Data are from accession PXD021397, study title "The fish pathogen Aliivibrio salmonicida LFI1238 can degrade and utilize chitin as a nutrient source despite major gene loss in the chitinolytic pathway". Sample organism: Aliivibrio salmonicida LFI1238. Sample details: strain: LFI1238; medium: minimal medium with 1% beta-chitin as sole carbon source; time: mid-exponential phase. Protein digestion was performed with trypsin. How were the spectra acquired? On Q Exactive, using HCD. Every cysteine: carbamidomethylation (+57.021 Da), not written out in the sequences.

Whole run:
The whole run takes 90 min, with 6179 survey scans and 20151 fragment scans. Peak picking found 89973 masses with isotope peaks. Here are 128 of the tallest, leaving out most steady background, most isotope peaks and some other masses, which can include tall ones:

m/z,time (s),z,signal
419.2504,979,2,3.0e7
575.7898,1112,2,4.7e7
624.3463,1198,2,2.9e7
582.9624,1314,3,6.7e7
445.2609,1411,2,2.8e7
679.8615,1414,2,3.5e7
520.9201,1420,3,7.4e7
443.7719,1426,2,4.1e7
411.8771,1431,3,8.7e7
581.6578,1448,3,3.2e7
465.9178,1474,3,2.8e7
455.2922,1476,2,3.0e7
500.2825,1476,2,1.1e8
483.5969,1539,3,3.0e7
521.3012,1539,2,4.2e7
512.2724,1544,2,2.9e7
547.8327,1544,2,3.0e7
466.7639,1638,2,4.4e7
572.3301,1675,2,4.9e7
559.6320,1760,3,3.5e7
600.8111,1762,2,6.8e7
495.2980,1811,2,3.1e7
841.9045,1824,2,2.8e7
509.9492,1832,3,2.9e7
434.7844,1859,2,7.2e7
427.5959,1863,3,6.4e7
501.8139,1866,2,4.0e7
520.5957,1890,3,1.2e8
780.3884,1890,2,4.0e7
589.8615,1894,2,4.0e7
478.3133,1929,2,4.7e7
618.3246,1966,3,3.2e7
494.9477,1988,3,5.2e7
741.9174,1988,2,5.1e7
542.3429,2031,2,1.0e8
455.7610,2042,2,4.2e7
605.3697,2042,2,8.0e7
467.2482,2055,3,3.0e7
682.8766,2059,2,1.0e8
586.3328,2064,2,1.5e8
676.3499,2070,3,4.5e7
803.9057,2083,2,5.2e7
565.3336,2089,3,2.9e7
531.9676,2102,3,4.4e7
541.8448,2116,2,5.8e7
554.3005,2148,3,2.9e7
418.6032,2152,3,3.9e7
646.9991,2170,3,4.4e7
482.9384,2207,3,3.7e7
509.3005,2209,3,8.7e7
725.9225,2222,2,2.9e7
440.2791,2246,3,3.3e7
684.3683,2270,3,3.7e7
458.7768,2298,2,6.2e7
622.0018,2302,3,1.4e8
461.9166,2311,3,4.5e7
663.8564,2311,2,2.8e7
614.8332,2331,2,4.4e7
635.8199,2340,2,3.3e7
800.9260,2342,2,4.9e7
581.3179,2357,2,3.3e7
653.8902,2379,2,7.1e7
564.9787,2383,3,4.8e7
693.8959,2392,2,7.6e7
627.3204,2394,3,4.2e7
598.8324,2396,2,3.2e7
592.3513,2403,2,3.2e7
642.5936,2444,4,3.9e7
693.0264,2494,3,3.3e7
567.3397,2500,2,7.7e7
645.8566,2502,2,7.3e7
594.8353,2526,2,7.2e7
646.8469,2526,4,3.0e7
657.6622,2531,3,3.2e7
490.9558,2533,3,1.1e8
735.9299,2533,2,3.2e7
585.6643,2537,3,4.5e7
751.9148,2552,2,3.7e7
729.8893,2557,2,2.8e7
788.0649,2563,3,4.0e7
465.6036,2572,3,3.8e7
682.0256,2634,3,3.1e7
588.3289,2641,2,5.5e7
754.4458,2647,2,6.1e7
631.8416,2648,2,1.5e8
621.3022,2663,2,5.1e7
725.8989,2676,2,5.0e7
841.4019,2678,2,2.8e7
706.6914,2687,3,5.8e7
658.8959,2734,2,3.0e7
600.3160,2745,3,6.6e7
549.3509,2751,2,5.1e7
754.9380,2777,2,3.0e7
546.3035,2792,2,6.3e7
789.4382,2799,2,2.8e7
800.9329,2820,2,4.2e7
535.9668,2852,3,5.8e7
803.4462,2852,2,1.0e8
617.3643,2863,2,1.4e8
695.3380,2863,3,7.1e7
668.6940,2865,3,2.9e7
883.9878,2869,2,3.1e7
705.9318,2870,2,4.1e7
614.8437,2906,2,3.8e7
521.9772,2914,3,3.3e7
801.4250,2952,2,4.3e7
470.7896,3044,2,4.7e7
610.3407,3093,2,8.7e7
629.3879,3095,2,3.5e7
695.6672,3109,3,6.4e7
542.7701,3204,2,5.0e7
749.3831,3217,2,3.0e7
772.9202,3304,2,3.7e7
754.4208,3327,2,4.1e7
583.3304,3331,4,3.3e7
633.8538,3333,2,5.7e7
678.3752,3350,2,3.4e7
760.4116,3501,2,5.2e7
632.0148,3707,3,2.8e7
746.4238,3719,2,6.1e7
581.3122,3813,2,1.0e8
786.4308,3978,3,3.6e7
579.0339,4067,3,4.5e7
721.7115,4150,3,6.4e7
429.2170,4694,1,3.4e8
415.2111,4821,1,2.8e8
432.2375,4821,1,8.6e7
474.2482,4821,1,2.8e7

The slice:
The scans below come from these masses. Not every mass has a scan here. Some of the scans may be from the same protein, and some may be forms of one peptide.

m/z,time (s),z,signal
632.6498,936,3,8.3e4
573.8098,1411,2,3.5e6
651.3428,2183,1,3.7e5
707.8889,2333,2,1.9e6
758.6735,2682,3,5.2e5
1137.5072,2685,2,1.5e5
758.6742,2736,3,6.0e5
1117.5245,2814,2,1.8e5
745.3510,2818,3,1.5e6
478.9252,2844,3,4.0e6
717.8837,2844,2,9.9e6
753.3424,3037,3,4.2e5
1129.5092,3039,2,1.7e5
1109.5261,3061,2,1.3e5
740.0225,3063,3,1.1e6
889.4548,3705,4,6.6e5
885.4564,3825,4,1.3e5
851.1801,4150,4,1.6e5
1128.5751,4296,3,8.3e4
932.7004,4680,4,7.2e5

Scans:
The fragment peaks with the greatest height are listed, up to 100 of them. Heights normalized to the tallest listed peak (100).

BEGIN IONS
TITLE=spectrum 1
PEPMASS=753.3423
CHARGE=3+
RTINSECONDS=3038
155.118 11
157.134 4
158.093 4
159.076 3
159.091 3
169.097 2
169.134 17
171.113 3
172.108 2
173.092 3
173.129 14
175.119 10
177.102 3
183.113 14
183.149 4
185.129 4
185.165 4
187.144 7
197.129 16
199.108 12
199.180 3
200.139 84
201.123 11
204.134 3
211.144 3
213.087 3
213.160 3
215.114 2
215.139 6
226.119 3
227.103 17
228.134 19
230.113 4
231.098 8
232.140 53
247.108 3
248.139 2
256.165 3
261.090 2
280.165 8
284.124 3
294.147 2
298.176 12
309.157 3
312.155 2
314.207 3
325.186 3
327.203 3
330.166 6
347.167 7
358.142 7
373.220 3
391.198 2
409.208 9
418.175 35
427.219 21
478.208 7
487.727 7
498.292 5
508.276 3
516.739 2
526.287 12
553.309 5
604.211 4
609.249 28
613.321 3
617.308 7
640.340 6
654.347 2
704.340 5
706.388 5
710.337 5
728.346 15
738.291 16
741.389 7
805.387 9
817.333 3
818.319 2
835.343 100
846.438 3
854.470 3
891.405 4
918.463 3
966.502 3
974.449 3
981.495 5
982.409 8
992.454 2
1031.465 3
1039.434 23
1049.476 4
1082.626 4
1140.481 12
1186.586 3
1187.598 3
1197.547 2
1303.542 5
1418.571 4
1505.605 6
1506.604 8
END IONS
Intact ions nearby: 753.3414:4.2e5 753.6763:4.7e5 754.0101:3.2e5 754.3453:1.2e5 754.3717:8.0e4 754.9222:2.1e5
Marked peaks: {"175.119": "y1", "232.140": "y2", "347.167": "y3", "478.208": "y4", "609.249": "y5", "738.291": "y6", "835.343": "y7", "418.175": "y7(2+)", "982.409": "y8", "1039.434": "y9", "1140.481": "y10", "1303.542": "y11", "1418.571": "y12", "1505.605": "y13", "228.134": "b2", "325.186": "b3", "654.347": "b6", "158.093": "y1-17", "215.114": "y2-17", "817.333": "y7-18", "818.319": "y7-17", "508.276": "b5-17", "200.139": "a2", "159.076": "int(TG)", "169.134": "int(PV-28)", "173.129": "int(VT-28)", "183.113": "int(VT-18)", "183.149": "int(IP-28)", "197.129": "int(PV)", "199.108": "int(PE-28)", "201.123": "int(VT)", "211.144": "int(IP)", "213.087": "int(TE-18)", "227.103": "int(PE)", "231.098": "int(TE)", "261.090": "int(EM)", "280.165": "int(PVT-18)", "298.176": "int(PVT)", "312.155": "int(VTE-18)", "330.166": "int(VTE)", "358.142": "int(PEM)", "427.219": "int(PVTE)", "526.287": "int(PVTEV)", "604.211": "int(PEMMD)", "613.321": "int(PVTEVS)", "1506.604": "y13 M+1"}
ID: NIPVTEVSDYTGFPEMMDGR
Match confidence: 99%
Competing matches: -
Protein: Bifunctional purine biosynthesis protein PurH (purH, B6ENA8)

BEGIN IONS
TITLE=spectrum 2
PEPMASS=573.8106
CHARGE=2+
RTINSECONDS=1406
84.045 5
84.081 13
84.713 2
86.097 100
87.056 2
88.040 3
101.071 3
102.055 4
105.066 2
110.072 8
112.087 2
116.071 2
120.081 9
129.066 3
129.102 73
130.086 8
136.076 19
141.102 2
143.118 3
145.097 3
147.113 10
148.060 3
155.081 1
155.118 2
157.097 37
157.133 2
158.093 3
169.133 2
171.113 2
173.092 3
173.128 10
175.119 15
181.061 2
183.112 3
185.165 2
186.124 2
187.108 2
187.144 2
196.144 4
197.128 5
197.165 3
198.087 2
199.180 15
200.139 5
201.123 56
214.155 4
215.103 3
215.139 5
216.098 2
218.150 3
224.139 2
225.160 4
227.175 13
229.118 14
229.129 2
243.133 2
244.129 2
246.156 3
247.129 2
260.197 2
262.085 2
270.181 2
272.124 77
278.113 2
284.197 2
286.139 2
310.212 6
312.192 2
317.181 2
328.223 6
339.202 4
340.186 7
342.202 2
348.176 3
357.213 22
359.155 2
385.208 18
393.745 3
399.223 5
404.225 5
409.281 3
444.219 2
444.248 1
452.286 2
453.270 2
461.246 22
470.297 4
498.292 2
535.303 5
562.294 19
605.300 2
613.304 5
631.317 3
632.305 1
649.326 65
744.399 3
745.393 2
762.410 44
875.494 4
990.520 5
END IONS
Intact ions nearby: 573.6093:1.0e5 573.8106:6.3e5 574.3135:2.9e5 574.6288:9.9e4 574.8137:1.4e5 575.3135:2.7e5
Marked peaks: {"175.119": "y1", "246.156": "y2", "404.225": "y4", "461.246": "y5", "562.294": "y6", "649.326": "y7", "762.410": "y8", "875.494": "y9", "990.520": "y10", "157.097": "b2", "272.124": "b3", "385.208": "b4", "498.292": "b5", "158.093": "y1-17", "229.129": "y2-17", "444.219": "y5-17", "631.317": "y7-18", "632.305": "y7-17", "744.399": "y8-18", "129.102": "a2", "244.129": "a3", "357.213": "a4", "470.297": "a5", "145.097": "int(TA-28)", "155.081": "int(TA-18)", "173.092": "int(TA)", "173.128": "int(LS-28)", "183.112": "int(LS-18)", "187.108": "int(VD-28)", "198.087": "int(TGG-18)", "199.180": "int(IL-28)", "201.123": "int(LS)", "215.103": "int(VD)", "216.098": "int(TGG)", "227.175": "int(IL)", "229.118": "int(DI)", "342.202": "int(DIL)", "86.097": "L/I immonium", "88.040": "D immonium", "112.087": "R-17 immonium"}
ID: GVDILSTGGTAR
Match confidence: 99%
Competing matches: -
Protein: Bifunctional purine biosynthesis protein PurH (purH, B6ENA8)

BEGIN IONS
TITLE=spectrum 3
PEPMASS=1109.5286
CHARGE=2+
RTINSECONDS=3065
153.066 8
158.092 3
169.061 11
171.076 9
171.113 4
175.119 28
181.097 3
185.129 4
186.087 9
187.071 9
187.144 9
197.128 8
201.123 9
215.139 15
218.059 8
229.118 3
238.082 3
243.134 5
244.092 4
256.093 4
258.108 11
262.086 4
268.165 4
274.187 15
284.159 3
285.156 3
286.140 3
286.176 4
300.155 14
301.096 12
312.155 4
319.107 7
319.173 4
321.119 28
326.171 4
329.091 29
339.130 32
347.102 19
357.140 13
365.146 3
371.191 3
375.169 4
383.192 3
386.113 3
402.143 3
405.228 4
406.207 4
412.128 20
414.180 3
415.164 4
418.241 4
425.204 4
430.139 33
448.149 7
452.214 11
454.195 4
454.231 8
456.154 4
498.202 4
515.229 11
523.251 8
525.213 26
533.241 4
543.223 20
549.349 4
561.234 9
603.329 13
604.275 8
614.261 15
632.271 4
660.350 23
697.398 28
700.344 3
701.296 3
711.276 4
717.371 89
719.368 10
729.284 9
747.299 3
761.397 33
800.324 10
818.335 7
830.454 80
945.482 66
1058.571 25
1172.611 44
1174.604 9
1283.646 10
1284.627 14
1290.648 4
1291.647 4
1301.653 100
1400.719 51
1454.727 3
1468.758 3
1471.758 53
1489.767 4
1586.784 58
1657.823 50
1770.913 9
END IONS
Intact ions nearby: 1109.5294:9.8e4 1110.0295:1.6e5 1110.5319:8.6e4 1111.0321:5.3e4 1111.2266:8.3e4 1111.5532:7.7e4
Marked peaks: {"175.119": "y1", "274.187": "y2", "405.228": "y3", "603.329": "y5", "660.350": "y6", "717.371": "y7", "830.454": "y8", "945.482": "y9", "1058.571": "y10", "1172.611": "y11", "1301.653": "y12", "1400.719": "y13", "1471.758": "y14", "1586.784": "y15", "1657.823": "y16", "1770.913": "y17", "187.071": "b2", "347.102": "b3", "448.149": "b4", "561.234": "b5", "632.271": "b6", "747.299": "b7", "818.335": "b8", "158.092": "y1-17", "700.344": "y7-17", "1283.646": "y12-18", "1284.627": "y12-17", "1454.727": "y14-17", "169.061": "b2-18", "329.091": "b3-18", "430.139": "b4-18", "543.223": "b5-18", "614.261": "b6-18", "729.284": "b7-18", "800.324": "b8-18", "319.107": "a3", "533.241": "a5", "604.275": "a6", "171.113": "int(AV)", "185.129": "int(LA)", "187.144": "int(TL-28)", "197.128": "int(TL-18)", "201.123": "int(VE-28)", "215.139": "int(TL)", "218.059": "int(GC)", "229.118": "int(VE)", "244.092": "int(EN)", "258.108": "int(ADA)", "262.086": "int(CT)", "268.165": "int(TLA-18)", "286.140": "int(DAV)", "286.176": "int(TLA)", "300.155": "int(LAD)", "371.191": "int(LADA)", "375.169": "int(CTL)"}
ID: EGCTLADAVENIDIGGPTMVR
Match confidence: 99%
Competing matches: -
Protein: Bifunctional purine biosynthesis protein PurH (purH, B6ENA8)

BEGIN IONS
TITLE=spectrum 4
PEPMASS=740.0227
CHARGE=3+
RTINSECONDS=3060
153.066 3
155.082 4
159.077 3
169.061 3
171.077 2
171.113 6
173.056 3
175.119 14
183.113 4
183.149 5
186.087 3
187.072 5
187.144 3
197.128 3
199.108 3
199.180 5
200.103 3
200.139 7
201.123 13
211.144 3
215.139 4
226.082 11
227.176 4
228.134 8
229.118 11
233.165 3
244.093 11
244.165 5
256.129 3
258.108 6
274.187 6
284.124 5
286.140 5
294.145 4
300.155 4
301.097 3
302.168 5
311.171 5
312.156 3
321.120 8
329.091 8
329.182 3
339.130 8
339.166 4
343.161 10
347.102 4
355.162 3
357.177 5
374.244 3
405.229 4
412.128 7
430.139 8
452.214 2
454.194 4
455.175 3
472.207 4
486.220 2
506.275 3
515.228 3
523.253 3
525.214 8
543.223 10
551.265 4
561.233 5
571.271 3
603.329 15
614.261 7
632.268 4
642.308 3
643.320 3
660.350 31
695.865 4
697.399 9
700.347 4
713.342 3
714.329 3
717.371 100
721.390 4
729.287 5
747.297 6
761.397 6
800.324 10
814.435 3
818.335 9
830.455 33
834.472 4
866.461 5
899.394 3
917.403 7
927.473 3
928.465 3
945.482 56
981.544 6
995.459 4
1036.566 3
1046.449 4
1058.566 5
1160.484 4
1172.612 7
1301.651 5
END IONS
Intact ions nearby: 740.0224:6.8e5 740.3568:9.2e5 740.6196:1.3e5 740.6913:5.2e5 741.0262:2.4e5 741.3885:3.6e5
The same neutral mass as scan 3, in a different charge state and at about the same time. The peaks in common include that scan's y5, y6, y7, y8, y9, y10, y11 and y12.
Marked peaks: {"175.119": "y1", "274.187": "y2", "405.229": "y3", "506.275": "y4", "603.329": "y5", "302.168": "y5(2+)", "660.350": "y6", "717.371": "y7", "830.455": "y8", "945.482": "y9", "1058.566": "y10", "1172.612": "y11", "1301.651": "y12", "187.072": "b2", "347.102": "b3", "561.233": "b5", "632.268": "b6", "747.297": "b7", "818.335": "b8", "917.403": "b9", "1046.449": "b10", "1160.484": "b11", "643.320": "y6-17", "700.347": "y7-17", "927.473": "y9-18", "169.061": "b2-18", "329.091": "b3-18", "430.139": "b4-18", "543.223": "b5-18", "614.261": "b6-18", "729.287": "b7-18", "800.324": "b8-18", "899.394": "b9-18", "159.077": "a2", "155.082": "int(GP)", "171.113": "int(AV)", "187.144": "int(TL-28)", "197.128": "int(TL-18)", "199.108": "int(PT)", "200.139": "int(NI-28)", "201.123": "int(VE-28)", "215.139": "int(TL)", "226.082": "int(EN-18)", "228.134": "int(NI)", "229.118": "int(VE)", "244.093": "int(EN)", "256.129": "int(GPT)", "258.108": "int(ADA)", "286.140": "int(DAV)", "300.155": "int(LAD)", "339.166": "int(ENI-18)", "343.161": "int(VEN)", "357.177": "int(ENI)", "472.207": "int(ENID)"}
ID: EGCTLADAVENIDIGGPTMVR
Match confidence: 99%
Competing matches: -
Protein: Bifunctional purine biosynthesis protein PurH (purH, B6ENA8)

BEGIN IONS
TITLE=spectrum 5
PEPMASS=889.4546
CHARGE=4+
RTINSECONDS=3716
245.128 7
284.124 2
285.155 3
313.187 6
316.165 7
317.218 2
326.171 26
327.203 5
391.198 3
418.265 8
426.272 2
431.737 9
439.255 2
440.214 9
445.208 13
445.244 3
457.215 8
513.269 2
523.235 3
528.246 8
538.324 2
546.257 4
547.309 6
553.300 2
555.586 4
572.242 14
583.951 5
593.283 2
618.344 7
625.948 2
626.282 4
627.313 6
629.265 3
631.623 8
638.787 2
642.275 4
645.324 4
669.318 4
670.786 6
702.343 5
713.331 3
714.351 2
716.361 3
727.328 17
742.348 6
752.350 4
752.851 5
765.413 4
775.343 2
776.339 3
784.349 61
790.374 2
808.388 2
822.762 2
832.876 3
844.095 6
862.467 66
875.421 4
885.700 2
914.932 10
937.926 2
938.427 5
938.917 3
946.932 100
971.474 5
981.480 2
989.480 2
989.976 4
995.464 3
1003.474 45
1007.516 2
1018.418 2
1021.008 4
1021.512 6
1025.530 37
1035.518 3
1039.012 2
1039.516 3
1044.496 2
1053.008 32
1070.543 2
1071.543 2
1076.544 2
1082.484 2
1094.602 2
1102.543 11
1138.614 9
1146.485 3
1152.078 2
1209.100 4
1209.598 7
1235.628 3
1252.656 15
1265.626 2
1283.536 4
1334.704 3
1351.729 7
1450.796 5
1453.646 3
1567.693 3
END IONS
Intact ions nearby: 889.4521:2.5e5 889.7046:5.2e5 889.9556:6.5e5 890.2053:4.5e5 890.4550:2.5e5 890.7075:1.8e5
Marked peaks: {"317.218": "y3", "418.265": "y4", "547.309": "y5", "618.344": "y6", "765.413": "y7", "862.467": "y8", "431.737": "y8(2+)", "1025.530": "y9", "513.269": "y9(2+)", "1138.614": "y10", "1252.656": "y11", "1351.729": "y12", "1450.796": "y13", "457.215": "b4", "572.242": "b5", "629.265": "b6", "742.348": "b7", "1018.418": "b9", "1146.485": "b10", "1283.536": "b11", "642.275": "b11(2+)", "670.786": "b12(2+)", "1453.646": "b13", "727.328": "b13(2+)", "1567.693": "b14", "784.349": "b14(2+)", "523.235": "b14(3+)", "832.876": "b15(2+)", "555.586": "b15(3+)", "593.283": "b16(3+)", "946.932": "b17(2+)", "631.623": "b17(3+)", "1003.474": "b18(2+)", "669.318": "b18(3+)", "1053.008": "b19(2+)", "702.343": "b19(3+)", "1102.543": "b20(2+)", "1152.078": "b21(2+)", "1209.100": "b22(2+)", "844.095": "b23(3+)", "1007.516": "y9-18", "1235.628": "y11-17", "1334.704": "y12-17", "1082.484": "b10-64", "775.343": "b14-18(2+)", "937.926": "b17-18(2+)", "938.427": "b17-17(2+)", "1044.496": "b19-17(2+)", "714.351": "a7", "245.128": "int(PF)", "285.155": "int(GIN)", "313.187": "int(VVN)", "316.165": "int(PFA)", "326.171": "int(PID)", "327.203": "int(VNL)", "391.198": "int(NLY)", "426.272": "int(VVNL)", "439.255": "int(PIDI)", "440.214": "int(NPID)", "445.208": "int(PFAE)", "538.324": "int(PIDIV)", "546.257": "int(PFAET)", "645.324": "int(PFAETV)", "1209.598": "b22(2+) M+1"}
ID: RGQDDGIM(+15.99)EQHGINPIDIVVVNLYPFAETVAK
Match confidence: 99%
Competing matches: -
Protein: Bifunctional purine biosynthesis protein PurH (purH, B6ENA8)

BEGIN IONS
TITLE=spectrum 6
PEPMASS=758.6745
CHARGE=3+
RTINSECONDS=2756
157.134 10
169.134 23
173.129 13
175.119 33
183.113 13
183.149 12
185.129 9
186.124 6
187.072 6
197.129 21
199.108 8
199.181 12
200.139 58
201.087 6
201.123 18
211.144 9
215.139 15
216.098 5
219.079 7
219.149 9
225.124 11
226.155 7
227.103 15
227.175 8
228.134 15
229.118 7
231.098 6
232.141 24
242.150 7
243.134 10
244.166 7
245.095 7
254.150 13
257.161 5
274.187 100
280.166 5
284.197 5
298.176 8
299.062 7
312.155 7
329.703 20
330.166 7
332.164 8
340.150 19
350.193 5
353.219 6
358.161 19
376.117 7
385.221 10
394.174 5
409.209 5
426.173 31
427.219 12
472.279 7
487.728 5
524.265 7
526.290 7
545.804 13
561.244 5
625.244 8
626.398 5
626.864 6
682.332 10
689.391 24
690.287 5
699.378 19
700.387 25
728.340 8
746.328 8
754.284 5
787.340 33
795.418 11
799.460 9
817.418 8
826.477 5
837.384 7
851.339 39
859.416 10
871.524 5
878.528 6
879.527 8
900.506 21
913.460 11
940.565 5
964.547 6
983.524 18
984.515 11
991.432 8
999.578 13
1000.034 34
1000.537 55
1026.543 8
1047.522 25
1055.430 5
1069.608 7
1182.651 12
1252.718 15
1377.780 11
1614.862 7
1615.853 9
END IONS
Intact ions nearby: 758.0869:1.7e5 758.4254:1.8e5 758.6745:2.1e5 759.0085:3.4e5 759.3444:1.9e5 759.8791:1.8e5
Compared with scan 1, this peptide measures about 16.00 Da heavier. Shared peaks include that scan's b2, y1 and y2. Moved by the same mass, divided by the ion's charge: that scan's y5 to 625.244, y6 to 754.284, y7 to 851.339, y7(2+) to 426.173, y9 to 1055.430.
Marked peaks: {"175.119": "y1", "232.141": "y2", "625.244": "y5", "754.284": "y6", "851.339": "y7", "426.173": "y7(2+)", "1055.430": "y9", "228.134": "b2", "561.244": "y5-64", "690.287": "y6-64", "787.340": "y7-64", "394.174": "y7-64(2+)", "991.432": "y9-64", "200.139": "a2"}
ID: NIPVTEVSDYTGFPEMM(+15.99)DGR
Match confidence: 55%
Competing matches: NIPVTEVSDYTGFPEM(+15.99)MDGR (prob. 35%)
The peaks do not settle the modification site.
Protein: Bifunctional purine biosynthesis protein PurH (purH, B6ENA8)

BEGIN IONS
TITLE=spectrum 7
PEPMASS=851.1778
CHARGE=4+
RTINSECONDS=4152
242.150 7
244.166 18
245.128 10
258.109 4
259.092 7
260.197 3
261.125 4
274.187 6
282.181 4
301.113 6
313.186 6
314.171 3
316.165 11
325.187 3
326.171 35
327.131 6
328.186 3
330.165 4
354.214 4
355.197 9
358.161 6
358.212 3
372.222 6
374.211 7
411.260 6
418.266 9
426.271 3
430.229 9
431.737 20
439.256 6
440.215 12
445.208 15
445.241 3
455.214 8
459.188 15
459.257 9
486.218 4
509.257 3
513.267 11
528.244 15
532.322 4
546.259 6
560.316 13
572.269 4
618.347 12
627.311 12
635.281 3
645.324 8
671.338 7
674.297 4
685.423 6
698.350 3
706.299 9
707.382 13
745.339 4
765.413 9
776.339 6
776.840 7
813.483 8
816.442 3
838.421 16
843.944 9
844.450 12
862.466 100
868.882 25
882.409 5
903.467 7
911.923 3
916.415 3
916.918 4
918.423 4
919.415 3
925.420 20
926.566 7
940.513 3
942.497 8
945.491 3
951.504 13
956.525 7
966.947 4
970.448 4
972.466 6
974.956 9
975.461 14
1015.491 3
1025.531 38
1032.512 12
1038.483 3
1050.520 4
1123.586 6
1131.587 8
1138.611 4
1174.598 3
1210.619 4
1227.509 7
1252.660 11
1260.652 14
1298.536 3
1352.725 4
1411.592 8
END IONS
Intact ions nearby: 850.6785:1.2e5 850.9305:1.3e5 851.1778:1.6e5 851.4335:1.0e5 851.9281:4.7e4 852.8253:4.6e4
Marked peaks: {"418.266": "y4", "618.347": "y6", "765.413": "y7", "862.466": "y8", "431.737": "y8(2+)", "1025.531": "y9", "513.267": "y9(2+)", "1138.611": "y10", "1252.660": "y11", "301.113": "b3", "1411.592": "b13", "706.299": "b13(2+)", "868.882": "b16(2+)", "925.420": "b17(2+)", "974.956": "b18(2+)", "844.450": "y8-18", "916.415": "b17-18(2+)", "916.918": "b17-17(2+)", "1015.491": "b19-18(2+)", "313.186": "int(VVN)", "316.165": "int(PFA)", "325.187": "int(INP)", "326.171": "int(PID)", "328.186": "int(DIV)", "330.165": "int(ETV)", "426.271": "int(VVNL)", "439.256": "int(PIDI)", "440.215": "int(NPID)", "445.208": "int(PFAE)", "546.259": "int(PFAET)", "645.324": "int(PFAETV)", "975.461": "b18(2+) M+1"}
ID: GQDDGIM(+15.99)EQHGINPIDIVVVNLYPFAETVAK at M+3
Match confidence: 65%
Competing matches: GQDDGIM(+15.99)EQHGINPIDIVVVN(+0.98)LYPFAETVAK at M+2 (prob. 25%)
A deamidated peptide is hard to tell from a heavier isotope of the unmodified one.
Protein: Bifunctional purine biosynthesis protein PurH (purH, B6ENA8)

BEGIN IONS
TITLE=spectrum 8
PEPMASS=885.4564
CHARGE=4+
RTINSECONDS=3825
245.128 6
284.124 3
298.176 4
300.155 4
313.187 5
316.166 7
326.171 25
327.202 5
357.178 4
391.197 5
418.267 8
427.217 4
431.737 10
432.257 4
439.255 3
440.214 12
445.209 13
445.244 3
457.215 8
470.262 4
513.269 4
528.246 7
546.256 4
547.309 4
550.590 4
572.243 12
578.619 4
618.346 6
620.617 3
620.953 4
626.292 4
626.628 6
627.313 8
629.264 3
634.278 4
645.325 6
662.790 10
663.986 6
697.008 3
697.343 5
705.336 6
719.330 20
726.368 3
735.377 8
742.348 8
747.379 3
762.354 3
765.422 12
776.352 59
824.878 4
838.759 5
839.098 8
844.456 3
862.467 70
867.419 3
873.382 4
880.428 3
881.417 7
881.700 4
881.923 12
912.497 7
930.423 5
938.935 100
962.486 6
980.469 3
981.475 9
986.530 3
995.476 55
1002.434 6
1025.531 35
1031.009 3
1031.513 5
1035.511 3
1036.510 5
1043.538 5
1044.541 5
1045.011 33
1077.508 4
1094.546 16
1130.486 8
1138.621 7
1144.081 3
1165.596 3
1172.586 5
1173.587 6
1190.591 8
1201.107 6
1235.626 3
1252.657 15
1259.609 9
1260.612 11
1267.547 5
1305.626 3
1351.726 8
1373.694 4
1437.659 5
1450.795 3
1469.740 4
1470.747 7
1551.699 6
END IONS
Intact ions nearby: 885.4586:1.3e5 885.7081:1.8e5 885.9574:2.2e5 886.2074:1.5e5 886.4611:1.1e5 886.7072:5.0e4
Against scan 5, the neutral mass is about 15.99 Da lighter. The peaks in common include scan 5's y8, y8(2+), y9, y9(2+), y10, y11, y12 and y13. Shifted by that mass, divided by the ion's charge: scan 5's b9 to 1002.434, b10 to 1130.486, b11 to 1267.547, b11(2+) to 634.278, b12(2+) to 662.790.
Marked peaks: {"418.267": "y4", "547.309": "y5", "618.346": "y6", "765.422": "y7", "862.467": "y8", "431.737": "y8(2+)", "1025.531": "y9", "513.269": "y9(2+)", "1138.621": "y10", "1252.657": "y11", "1351.726": "y12", "1450.795": "y13", "457.215": "b4", "572.243": "b5", "629.264": "b6", "742.348": "b7", "873.382": "b8", "1002.434": "b9", "1130.486": "b10", "1267.547": "b11", "634.278": "b11(2+)", "662.790": "b12(2+)", "1437.659": "b13", "719.330": "b13(2+)", "1551.699": "b14", "776.352": "b14(2+)", "824.878": "b15(2+)", "881.417": "b16(2+)", "938.935": "b17(2+)", "626.292": "b17(3+)", "995.476": "b18(2+)", "663.986": "b18(3+)", "1045.011": "b19(2+)", "697.008": "b19(3+)", "1094.546": "b20(2+)", "1144.081": "b21(2+)", "1201.107": "b22(2+)", "838.759": "b23(3+)", "844.456": "y8-18", "1235.626": "y11-17", "930.423": "b17-17(2+)", "245.128": "int(PF)", "313.187": "int(VVN)", "316.166": "int(PFA)", "326.171": "int(PID)", "327.202": "int(VNL)", "391.197": "int(NLY)", "439.255": "int(PIDI)", "440.214": "int(NPID)", "445.209": "int(PFAE)", "546.256": "int(PFAET)", "645.325": "int(PFAETV)", "626.628": "b17(3+) M+1", "697.343": "b19(3+) M+1", "839.098": "b23(3+) M+1", "881.923": "b16(2+) M+1"}
ID: RGQDDGIMEQHGINPIDIVVVNLYPFAETVAK
Match confidence: 99%
Competing matches: -
Protein: Bifunctional purine biosynthesis protein PurH (purH, B6ENA8)
Probable co-eluting peptide: ADIPLSEMFGYIGSLR/2 at m/z 884.95, with b3 300.155, y4 432.257, b7 726.368, y8 912.497, y9 1043.538, y11 1259.609, y13 1469.740

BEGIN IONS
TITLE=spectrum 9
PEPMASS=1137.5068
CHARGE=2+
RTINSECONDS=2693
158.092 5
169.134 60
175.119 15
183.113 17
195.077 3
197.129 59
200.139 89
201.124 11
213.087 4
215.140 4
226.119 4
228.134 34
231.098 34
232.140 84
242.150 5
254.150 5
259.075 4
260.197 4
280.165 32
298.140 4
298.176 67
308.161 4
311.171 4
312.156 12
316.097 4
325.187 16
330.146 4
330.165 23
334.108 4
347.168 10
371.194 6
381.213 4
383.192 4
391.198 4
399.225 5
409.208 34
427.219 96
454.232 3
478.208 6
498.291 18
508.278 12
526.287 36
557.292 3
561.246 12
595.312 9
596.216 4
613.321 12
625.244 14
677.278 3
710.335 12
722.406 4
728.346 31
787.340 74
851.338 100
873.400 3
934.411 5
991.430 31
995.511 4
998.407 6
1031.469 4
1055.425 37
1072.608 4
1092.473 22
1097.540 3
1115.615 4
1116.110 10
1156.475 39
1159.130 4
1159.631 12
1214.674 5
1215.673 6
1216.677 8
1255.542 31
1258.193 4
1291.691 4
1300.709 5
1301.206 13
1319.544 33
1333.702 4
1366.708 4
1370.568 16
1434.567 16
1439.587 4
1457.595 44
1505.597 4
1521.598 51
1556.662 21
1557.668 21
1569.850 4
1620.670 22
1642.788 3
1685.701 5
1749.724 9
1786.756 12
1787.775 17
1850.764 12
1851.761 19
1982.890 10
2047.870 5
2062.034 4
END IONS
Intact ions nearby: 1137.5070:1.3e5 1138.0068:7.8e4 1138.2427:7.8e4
Relative to scan 1, this peptide measures about 15.99 Da heavier. Shared peaks include scan 1's b2, b3, y1, y2, y3 and y4. Moved by the same mass: that scan's y5 to 625.244, y7 to 851.338, y8 to 998.407, y9 to 1055.425, y10 to 1156.475.
Marked peaks: {"175.119": "y1", "232.140": "y2", "347.168": "y3", "478.208": "y4", "625.244": "y5", "851.338": "y7", "998.407": "y8", "1055.425": "y9", "1156.475": "y10", "1319.544": "y11", "1434.567": "y12", "1521.598": "y13", "1620.670": "y14", "1749.724": "y15", "1850.764": "y16", "228.134": "b2", "325.187": "b3", "158.092": "y1-17", "561.246": "y5-64", "787.340": "y7-64", "934.411": "y8-64", "991.430": "y9-64", "1092.473": "y10-64", "1255.542": "y11-64", "1370.568": "y12-64", "1457.595": "y13-64", "1556.662": "y14-64", "1685.701": "y15-64", "1786.756": "y16-64", "1982.890": "y18-64", "308.161": "b3-17", "508.278": "b5-17", "200.139": "a2", "280.165": "int(PVT-18)", "298.176": "int(PVT)", "312.156": "int(VTE-18)", "330.165": "int(VTE)", "427.219": "int(PVTE)", "526.287": "int(PVTEV)", "613.321": "int(PVTEVS)", "1557.668": "y14-64 M+1", "1851.761": "y16 M+1"}
ID: NIPVTEVSDYTGFPEM(+15.99)MDGR
Match confidence: 95%
Competing matches: -
Protein: Bifunctional purine biosynthesis protein PurH (purH, B6ENA8)

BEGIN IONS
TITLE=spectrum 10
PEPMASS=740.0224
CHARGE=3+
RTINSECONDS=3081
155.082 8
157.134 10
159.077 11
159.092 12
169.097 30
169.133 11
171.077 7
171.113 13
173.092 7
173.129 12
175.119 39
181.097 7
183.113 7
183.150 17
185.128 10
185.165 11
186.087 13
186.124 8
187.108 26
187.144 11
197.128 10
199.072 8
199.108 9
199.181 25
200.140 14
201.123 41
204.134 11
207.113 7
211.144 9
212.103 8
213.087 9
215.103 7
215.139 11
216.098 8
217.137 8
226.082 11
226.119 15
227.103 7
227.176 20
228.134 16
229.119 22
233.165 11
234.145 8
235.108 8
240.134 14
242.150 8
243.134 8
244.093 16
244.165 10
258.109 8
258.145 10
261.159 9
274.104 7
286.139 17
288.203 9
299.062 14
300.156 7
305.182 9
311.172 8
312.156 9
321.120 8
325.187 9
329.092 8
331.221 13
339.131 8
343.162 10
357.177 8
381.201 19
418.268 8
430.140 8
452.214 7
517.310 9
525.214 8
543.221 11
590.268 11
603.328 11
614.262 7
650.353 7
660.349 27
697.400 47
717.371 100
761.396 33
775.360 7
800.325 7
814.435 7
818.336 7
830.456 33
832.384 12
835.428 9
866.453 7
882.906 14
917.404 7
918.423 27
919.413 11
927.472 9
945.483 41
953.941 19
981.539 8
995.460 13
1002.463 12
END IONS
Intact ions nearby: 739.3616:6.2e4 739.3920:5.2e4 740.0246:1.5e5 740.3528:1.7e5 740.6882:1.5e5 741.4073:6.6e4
Same precursor as scan 4 and at about the same time. Recurring here: that scan's b8, b9, y1, y5, y6, y7, y8 and y9.
Marked peaks: {"175.119": "y1", "603.328": "y5", "660.349": "y6", "717.371": "y7", "830.456": "y8", "945.483": "y9", "818.336": "b8", "917.404": "b9", "927.472": "y9-18", "329.092": "b3-18", "430.140": "b4-18", "543.221": "b5-18", "614.262": "b6-18", "800.325": "b8-18", "159.077": "a2", "212.103": "int(GGP)", "228.134": "int(IGG)", "258.109": "int(ADA)", "286.139": "int(DAV)", "300.156": "int(LAD)", "325.187": "int(IGGP)", "343.162": "int(VEN)", "357.177": "int(ENI)"}
ID: EGCTLADAVENIDIGGPTMVR
Match confidence: 90%
Competing matches: -
Protein: Bifunctional purine biosynthesis protein PurH (purH, B6ENA8)

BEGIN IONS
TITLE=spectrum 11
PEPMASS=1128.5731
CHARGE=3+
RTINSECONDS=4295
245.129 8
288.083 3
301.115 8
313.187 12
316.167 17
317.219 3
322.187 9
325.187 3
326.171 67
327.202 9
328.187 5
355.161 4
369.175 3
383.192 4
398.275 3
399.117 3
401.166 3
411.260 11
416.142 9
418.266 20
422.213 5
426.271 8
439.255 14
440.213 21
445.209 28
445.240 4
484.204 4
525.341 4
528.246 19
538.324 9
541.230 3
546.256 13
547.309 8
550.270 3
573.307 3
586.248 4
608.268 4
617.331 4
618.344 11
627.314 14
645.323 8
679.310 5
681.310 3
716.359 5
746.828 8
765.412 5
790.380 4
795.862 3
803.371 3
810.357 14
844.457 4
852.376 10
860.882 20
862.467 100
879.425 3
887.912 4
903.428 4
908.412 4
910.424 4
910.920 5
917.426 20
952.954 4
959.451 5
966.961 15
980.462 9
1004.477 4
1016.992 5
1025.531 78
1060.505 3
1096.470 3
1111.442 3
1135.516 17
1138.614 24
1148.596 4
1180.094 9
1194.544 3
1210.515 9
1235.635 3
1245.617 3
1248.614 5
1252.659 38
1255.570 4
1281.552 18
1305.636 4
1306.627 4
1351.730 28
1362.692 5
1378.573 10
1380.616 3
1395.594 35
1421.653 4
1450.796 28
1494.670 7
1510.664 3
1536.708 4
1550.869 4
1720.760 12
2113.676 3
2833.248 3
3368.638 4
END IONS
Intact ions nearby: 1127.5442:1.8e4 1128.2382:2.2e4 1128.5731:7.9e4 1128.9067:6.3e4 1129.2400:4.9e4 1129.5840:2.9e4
Marked peaks: {"317.219": "y3", "418.266": "y4", "547.309": "y5", "618.344": "y6", "765.412": "y7", "862.467": "y8", "1025.531": "y9", "1138.614": "y10", "1252.659": "y11", "1351.730": "y12", "1450.796": "y13", "301.115": "b3", "416.142": "b4", "586.248": "b6", "1111.442": "b10", "1281.552": "b12", "1395.594": "b13", "746.828": "b14(2+)", "803.371": "b15(2+)", "1720.760": "b16", "860.882": "b16(2+)", "917.426": "b17(2+)", "966.961": "b18(2+)", "844.457": "y8-18", "1235.635": "y11-17", "399.117": "b4-17", "1378.573": "b13-17", "852.376": "b16-17(2+)", "245.129": "int(PF)", "288.083": "int(DDG)", "313.187": "int(VVN)", "316.167": "int(PFA)", "325.187": "int(INP)", "326.171": "int(PID)", "327.202": "int(VNL)", "328.187": "int(DIV)", "401.166": "int(DDGI)", "422.213": "int(HGIN)", "426.271": "int(VVNL)", "439.255": "int(PIDI)", "440.213": "int(NPID)", "445.209": "int(PFAE)", "538.324": "int(PIDIV)", "546.256": "int(PFAET)", "645.323": "int(PFAETV)"}
ID: GQDDGIMEQHGINPIDIVVVNLYPFAETVAK at M+1
Match confidence: 99%
Competing matches: -
Protein: Bifunctional purine biosynthesis protein PurH (purH, B6ENA8)

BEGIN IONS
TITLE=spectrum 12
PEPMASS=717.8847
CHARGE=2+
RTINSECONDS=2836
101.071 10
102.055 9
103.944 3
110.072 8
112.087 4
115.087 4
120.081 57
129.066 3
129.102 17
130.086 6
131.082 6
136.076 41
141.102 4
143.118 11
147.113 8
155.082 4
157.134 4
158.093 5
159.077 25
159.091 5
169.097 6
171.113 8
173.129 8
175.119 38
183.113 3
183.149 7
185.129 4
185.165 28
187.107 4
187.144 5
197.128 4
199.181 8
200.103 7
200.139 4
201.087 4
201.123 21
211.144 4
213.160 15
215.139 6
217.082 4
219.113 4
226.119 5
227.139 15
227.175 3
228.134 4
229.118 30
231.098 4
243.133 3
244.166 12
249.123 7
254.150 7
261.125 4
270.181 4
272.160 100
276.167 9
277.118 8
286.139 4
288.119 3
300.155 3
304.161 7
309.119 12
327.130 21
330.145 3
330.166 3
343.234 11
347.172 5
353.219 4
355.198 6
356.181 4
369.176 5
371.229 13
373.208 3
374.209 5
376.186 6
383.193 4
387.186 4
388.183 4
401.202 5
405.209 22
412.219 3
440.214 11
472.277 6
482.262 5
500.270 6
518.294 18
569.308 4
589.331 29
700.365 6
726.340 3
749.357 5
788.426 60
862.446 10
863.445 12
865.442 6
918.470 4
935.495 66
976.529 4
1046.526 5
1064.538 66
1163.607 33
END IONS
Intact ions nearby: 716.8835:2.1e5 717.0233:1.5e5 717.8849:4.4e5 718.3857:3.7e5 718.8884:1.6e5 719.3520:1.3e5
Marked peaks: {"175.119": "y1", "304.161": "y2", "405.209": "y3", "518.294": "y4", "589.331": "y5", "788.426": "y7", "935.495": "y8", "1064.538": "y9", "1163.607": "y10", "159.077": "b2", "272.160": "b3", "371.229": "b4", "500.270": "b5", "158.093": "y1-17", "388.183": "y3-17", "918.470": "y8-17", "1046.526": "y9-18", "254.150": "b3-18", "353.219": "b4-18", "482.262": "b5-18", "700.365": "b7-18", "131.082": "a2", "244.166": "a3", "343.234": "a4", "472.277": "a5", "143.118": "int(GI-28)", "157.134": "int(AL-28)", "171.113": "int(GI)", "185.129": "int(AL)", "185.165": "int(IV-28)", "187.144": "int(LT-28)", "197.128": "int(LT-18)", "200.103": "int(AQ)", "201.123": "int(VE-28)", "213.160": "int(IV)", "215.139": "int(LT)", "219.113": "int(FA)", "229.118": "int(VE)", "231.098": "int(TE)", "249.123": "int(EF-28)", "270.181": "int(GIV)", "277.118": "int(EF)", "347.172": "int(FAQ)", "376.186": "int(VEF)", "101.071": "Q immonium", "102.055": "E immonium", "112.087": "R-17 immonium", "120.081": "F immonium"}
ID: TGIVEFAQALTER
Match confidence: 99%
Competing matches: -
Protein: Bifunctional purine biosynthesis protein PurH (purH, B6ENA8)

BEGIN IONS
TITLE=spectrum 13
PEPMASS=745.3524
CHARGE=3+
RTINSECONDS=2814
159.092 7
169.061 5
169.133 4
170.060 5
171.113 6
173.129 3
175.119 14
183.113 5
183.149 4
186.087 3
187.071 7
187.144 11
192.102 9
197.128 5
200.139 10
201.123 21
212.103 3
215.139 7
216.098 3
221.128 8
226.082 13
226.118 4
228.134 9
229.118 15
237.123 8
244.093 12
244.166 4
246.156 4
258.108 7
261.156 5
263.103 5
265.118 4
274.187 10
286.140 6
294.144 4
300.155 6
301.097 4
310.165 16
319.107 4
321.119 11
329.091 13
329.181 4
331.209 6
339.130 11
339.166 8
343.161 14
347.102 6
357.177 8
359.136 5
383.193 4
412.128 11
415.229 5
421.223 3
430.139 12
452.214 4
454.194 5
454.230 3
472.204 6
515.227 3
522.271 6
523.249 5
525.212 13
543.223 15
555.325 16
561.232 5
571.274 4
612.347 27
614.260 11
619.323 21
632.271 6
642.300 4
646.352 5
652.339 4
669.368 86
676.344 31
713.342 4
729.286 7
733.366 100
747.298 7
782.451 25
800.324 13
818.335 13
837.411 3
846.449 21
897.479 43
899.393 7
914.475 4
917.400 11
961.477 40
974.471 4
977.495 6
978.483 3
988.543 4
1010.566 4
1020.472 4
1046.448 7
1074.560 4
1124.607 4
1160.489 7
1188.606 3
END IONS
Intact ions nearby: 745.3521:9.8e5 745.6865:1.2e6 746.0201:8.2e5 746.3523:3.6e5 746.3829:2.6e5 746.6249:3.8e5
Relative to scan 4, the neutral mass is about 15.99 Da heavier. Shared peaks include scan 4's b6, b7, b8, b9, b10, b11, y1 and y2. Moved by the same mass, divided by the ion's charge: that scan's y3 to 421.223, y4 to 522.271, y5 to 619.323, y5(2+) to 310.165, y6 to 676.344.
Marked peaks: {"175.119": "y1", "274.187": "y2", "421.223": "y3", "522.271": "y4", "619.323": "y5", "310.165": "y5(2+)", "676.344": "y6", "733.366": "y7", "846.449": "y8", "961.477": "y9", "1074.560": "y10", "1188.606": "y11", "837.411": "y16(2+)", "187.071": "b2", "347.102": "b3", "561.232": "b5", "632.271": "b6", "747.298": "b7", "818.335": "b8", "917.400": "b9", "1046.448": "b10", "1160.489": "b11", "555.325": "y5-64", "612.347": "y6-64", "669.368": "y7-64", "782.451": "y8-64", "897.479": "y9-64", "1010.566": "y10-64", "1124.607": "y11-64", "169.061": "b2-18", "329.091": "b3-18", "430.139": "b4-18", "543.223": "b5-18", "614.260": "b6-18", "729.286": "b7-18", "800.324": "b8-18", "899.393": "b9-18", "319.107": "a3", "171.113": "int(AV)", "187.144": "int(TL-28)", "197.128": "int(TL-18)", "200.139": "int(NI-28)", "201.123": "int(VE-28)", "212.103": "int(GGP)", "215.139": "int(TL)", "216.098": "int(EN-28)", "226.082": "int(EN-18)", "228.134": "int(NI)", "229.118": "int(VE)", "244.093": "int(EN)", "258.108": "int(ADA)", "286.140": "int(DAV)", "300.155": "int(LAD)", "339.166": "int(ENI-18)", "343.161": "int(VEN)", "357.177": "int(ENI)", "472.204": "int(ENID)"}
ID: EGCTLADAVENIDIGGPTM(+15.99)VR
Match confidence: 99%
Competing matches: -
Protein: Bifunctional purine biosynthesis protein PurH (purH, B6ENA8)

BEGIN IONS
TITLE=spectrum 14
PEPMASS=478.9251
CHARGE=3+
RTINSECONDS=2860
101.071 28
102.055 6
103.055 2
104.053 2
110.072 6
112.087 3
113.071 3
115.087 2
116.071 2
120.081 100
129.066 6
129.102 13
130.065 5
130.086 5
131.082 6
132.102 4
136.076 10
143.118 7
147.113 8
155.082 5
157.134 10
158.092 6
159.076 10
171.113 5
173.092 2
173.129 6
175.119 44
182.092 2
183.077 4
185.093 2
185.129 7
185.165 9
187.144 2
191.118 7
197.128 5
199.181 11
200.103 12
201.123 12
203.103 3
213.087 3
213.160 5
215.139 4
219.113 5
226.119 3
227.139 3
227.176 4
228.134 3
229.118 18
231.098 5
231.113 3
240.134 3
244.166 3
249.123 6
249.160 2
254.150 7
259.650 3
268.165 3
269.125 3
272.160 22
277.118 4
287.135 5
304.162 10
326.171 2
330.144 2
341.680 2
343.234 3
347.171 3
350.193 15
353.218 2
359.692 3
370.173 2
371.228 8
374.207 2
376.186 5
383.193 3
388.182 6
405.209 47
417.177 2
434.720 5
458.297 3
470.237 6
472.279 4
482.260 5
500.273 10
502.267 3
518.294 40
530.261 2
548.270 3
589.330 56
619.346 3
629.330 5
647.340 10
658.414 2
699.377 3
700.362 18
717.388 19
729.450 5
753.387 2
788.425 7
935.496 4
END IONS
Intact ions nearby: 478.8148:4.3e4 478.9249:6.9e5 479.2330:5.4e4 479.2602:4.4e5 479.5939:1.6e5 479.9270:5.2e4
The same neutral mass as scan 12, at another charge and at about the same time. Recurring here: that scan's b5, y1, y2, y3, y4, y5, y7 and y8.
Marked peaks: {"175.119": "y1", "304.162": "y2", "405.209": "y3", "518.294": "y4", "259.650": "y4(2+)", "589.330": "y5", "717.388": "y6", "788.425": "y7", "935.496": "y8", "159.076": "b2", "272.160": "b3", "371.228": "b4", "500.273": "b5", "647.340": "b6", "158.092": "y1-17", "287.135": "y2-17", "388.182": "y3-17", "699.377": "y6-18", "350.193": "y6-18(2+)", "254.150": "b3-18", "353.218": "b4-18", "482.260": "b5-18", "629.330": "b6-18", "700.362": "b7-18", "131.082": "a2", "244.166": "a3", "343.234": "a4", "472.279": "a5", "619.346": "a6", "143.118": "int(GI-28)", "157.134": "int(AL-28)", "171.113": "int(GI)", "185.129": "int(AL)", "185.165": "int(IV-28)", "187.144": "int(LT-28)", "191.118": "int(FA-28)", "197.128": "int(LT-18)", "200.103": "int(AQ)", "201.123": "int(VE-28)", "203.103": "int(TE-28)", "213.087": "int(TE-18)", "213.160": "int(IV)", "215.139": "int(LT)", "219.113": "int(FA)", "229.118": "int(VE)", "231.098": "int(TE)", "249.123": "int(EF-28)", "277.118": "int(EF)", "347.171": "int(FAQ)", "376.186": "int(VEF)", "101.071": "Q immonium", "102.055": "E immonium", "112.087": "R-17 immonium", "120.081": "F immonium"}
ID: TGIVEFAQALTER
Match confidence: 99%
Competing matches: -
Protein: Bifunctional purine biosynthesis protein PurH (purH, B6ENA8)

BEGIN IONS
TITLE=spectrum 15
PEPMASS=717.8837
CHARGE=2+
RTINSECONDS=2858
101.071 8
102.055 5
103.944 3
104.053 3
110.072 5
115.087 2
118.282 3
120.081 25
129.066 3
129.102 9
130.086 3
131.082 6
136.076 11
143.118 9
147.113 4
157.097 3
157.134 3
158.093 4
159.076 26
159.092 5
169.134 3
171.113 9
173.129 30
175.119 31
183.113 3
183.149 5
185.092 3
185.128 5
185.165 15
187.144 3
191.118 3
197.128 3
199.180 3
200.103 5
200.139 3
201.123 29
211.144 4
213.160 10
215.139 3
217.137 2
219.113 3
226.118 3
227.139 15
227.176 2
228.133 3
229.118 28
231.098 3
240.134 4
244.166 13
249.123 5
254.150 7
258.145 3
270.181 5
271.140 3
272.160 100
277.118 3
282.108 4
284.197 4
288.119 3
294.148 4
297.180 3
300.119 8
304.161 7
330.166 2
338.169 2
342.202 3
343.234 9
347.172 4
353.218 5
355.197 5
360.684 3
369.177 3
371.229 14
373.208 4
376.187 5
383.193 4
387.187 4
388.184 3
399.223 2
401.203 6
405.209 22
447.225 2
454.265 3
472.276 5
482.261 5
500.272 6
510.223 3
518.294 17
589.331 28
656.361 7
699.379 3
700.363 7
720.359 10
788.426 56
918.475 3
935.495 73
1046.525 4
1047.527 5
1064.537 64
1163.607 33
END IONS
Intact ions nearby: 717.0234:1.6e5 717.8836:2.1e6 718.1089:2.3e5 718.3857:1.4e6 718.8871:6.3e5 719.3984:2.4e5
The same neutral mass as scan 14, at another charge and at about the same time. Recurring here: scan 14's b5, y1, y2, y3, y4, y5, y7 and y8.
Marked peaks: {"175.119": "y1", "304.161": "y2", "405.209": "y3", "518.294": "y4", "589.331": "y5", "788.426": "y7", "935.495": "y8", "1064.537": "y9", "1163.607": "y10", "159.076": "b2", "272.160": "b3", "371.229": "b4", "500.272": "b5", "158.093": "y1-17", "388.184": "y3-17", "699.379": "y6-18", "918.475": "y8-17", "1046.525": "y9-18", "254.150": "b3-18", "353.218": "b4-18", "482.261": "b5-18", "700.363": "b7-18", "131.082": "a2", "244.166": "a3", "343.234": "a4", "472.276": "a5", "143.118": "int(GI-28)", "157.134": "int(AL-28)", "171.113": "int(GI)", "185.128": "int(AL)", "185.165": "int(IV-28)", "187.144": "int(LT-28)", "191.118": "int(FA-28)", "197.128": "int(LT-18)", "200.103": "int(AQ)", "201.123": "int(VE-28)", "213.160": "int(IV)", "215.139": "int(LT)", "219.113": "int(FA)", "229.118": "int(VE)", "231.098": "int(TE)", "249.123": "int(EF-28)", "270.181": "int(GIV)", "271.140": "int(AQA)", "277.118": "int(EF)", "342.202": "int(IVE)", "347.172": "int(FAQ)", "376.187": "int(VEF)", "399.223": "int(GIVE)", "447.225": "int(VEFA)", "101.071": "Q immonium", "102.055": "E immonium", "120.081": "F immonium", "1047.527": "y9-18 M+1"}
ID: TGIVEFAQALTER
Match confidence: 99%
Competing matches: -
Protein: Bifunctional purine biosynthesis protein PurH (purH, B6ENA8)

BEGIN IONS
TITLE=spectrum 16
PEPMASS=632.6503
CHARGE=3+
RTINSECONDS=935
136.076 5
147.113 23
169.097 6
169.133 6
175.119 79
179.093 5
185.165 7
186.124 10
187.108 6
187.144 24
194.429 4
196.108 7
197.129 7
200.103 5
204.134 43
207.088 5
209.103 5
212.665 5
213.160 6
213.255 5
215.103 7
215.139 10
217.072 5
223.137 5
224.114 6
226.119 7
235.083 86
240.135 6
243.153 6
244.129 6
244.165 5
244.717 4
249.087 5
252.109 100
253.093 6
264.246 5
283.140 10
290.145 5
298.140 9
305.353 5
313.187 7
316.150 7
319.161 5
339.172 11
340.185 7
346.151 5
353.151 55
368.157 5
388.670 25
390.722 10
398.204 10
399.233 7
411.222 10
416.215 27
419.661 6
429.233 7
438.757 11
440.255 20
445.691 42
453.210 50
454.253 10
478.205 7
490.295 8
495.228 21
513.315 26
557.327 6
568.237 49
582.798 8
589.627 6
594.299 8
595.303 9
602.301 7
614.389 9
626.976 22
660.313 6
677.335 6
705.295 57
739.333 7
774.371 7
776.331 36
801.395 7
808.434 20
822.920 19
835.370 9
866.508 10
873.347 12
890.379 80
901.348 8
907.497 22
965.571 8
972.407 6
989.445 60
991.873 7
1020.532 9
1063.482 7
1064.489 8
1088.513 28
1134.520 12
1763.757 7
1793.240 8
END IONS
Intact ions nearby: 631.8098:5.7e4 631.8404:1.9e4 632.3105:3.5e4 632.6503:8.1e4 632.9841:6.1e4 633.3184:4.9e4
Marked peaks: {"175.119": "y1", "290.145": "y2", "453.210": "y3", "568.237": "y4", "705.295": "y5", "353.151": "y5(2+)", "776.331": "y6", "388.670": "y6(2+)", "890.379": "y7", "445.691": "y7(2+)", "989.445": "y8", "1088.513": "y9", "822.920": "y14(2+)", "252.109": "b2", "495.228": "b4", "594.299": "b5", "808.434": "b7", "907.497": "b8", "454.253": "b8(2+)", "873.347": "y7-17", "235.083": "b2-17", "478.205": "b4-17", "677.335": "b6-18", "339.172": "b6-18(2+)", "224.114": "a2", "626.976": "parent-17(3+)", "185.165": "int(IV-28)", "187.108": "int(DV-28)", "187.144": "int(TI-28)", "197.129": "int(TI-18)", "209.103": "int(AH)", "213.160": "int(IV)", "215.103": "int(DV)", "215.139": "int(TI)", "244.129": "int(KD)", "253.093": "int(HD)", "298.140": "int(DVT-18)", "313.187": "int(VVN)", "316.150": "int(DVT)", "429.233": "int(DVTI)", "136.076": "Y immonium"}
ID: NHKDVTIVVNAHDYDR
Match confidence: 99%
Competing matches: -
Protein: Bifunctional purine biosynthesis protein PurH (purH, B6ENA8)

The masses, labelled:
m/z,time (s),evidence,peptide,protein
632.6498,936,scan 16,NHKDVTIVVNAHDYDR,purH
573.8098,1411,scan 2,GVDILSTGGTAR,purH
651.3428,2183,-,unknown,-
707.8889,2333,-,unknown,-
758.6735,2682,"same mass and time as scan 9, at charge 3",NIPVTEVSDYTGFPEM(+15.99)MDGR,purH
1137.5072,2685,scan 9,NIPVTEVSDYTGFPEM(+15.99)MDGR,purH
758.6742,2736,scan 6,NIPVTEVSDYTGFPEMM(+15.99)DGR (site uncertain),purH
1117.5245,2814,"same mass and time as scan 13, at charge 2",EGCTLADAVENIDIGGPTM(+15.99)VR,purH
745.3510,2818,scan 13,EGCTLADAVENIDIGGPTM(+15.99)VR,purH
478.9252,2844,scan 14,TGIVEFAQALTER,purH
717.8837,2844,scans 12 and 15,TGIVEFAQALTER,purH
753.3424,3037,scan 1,NIPVTEVSDYTGFPEMMDGR,purH
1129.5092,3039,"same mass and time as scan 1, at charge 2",NIPVTEVSDYTGFPEMMDGR,purH
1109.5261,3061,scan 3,EGCTLADAVENIDIGGPTMVR,purH
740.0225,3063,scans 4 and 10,EGCTLADAVENIDIGGPTMVR,purH
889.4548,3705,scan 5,RGQDDGIM(+15.99)EQHGINPIDIVVVNLYPFAETVAK,purH
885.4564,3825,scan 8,RGQDDGIMEQHGINPIDIVVVNLYPFAETVAK,purH
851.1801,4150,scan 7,GQDDGIM(+15.99)EQHGINPIDIVVVNLYPFAETVAK at M+3 (uncertain),purH
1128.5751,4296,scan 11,GQDDGIMEQHGINPIDIVVVNLYPFAETVAK at M+1,purH
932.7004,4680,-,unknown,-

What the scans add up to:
- Scans 1, 2, 3, 4, 5, 6, 7, 8, 9, 10, 11, 12, 13, 14, 15 and 16: 7 peptides of Bifunctional purine biosynthesis protein PurH (purH, B6ENA8). These scans cover residues 18-42, 48-67, 83-135 and 140-155 of its 530 residues.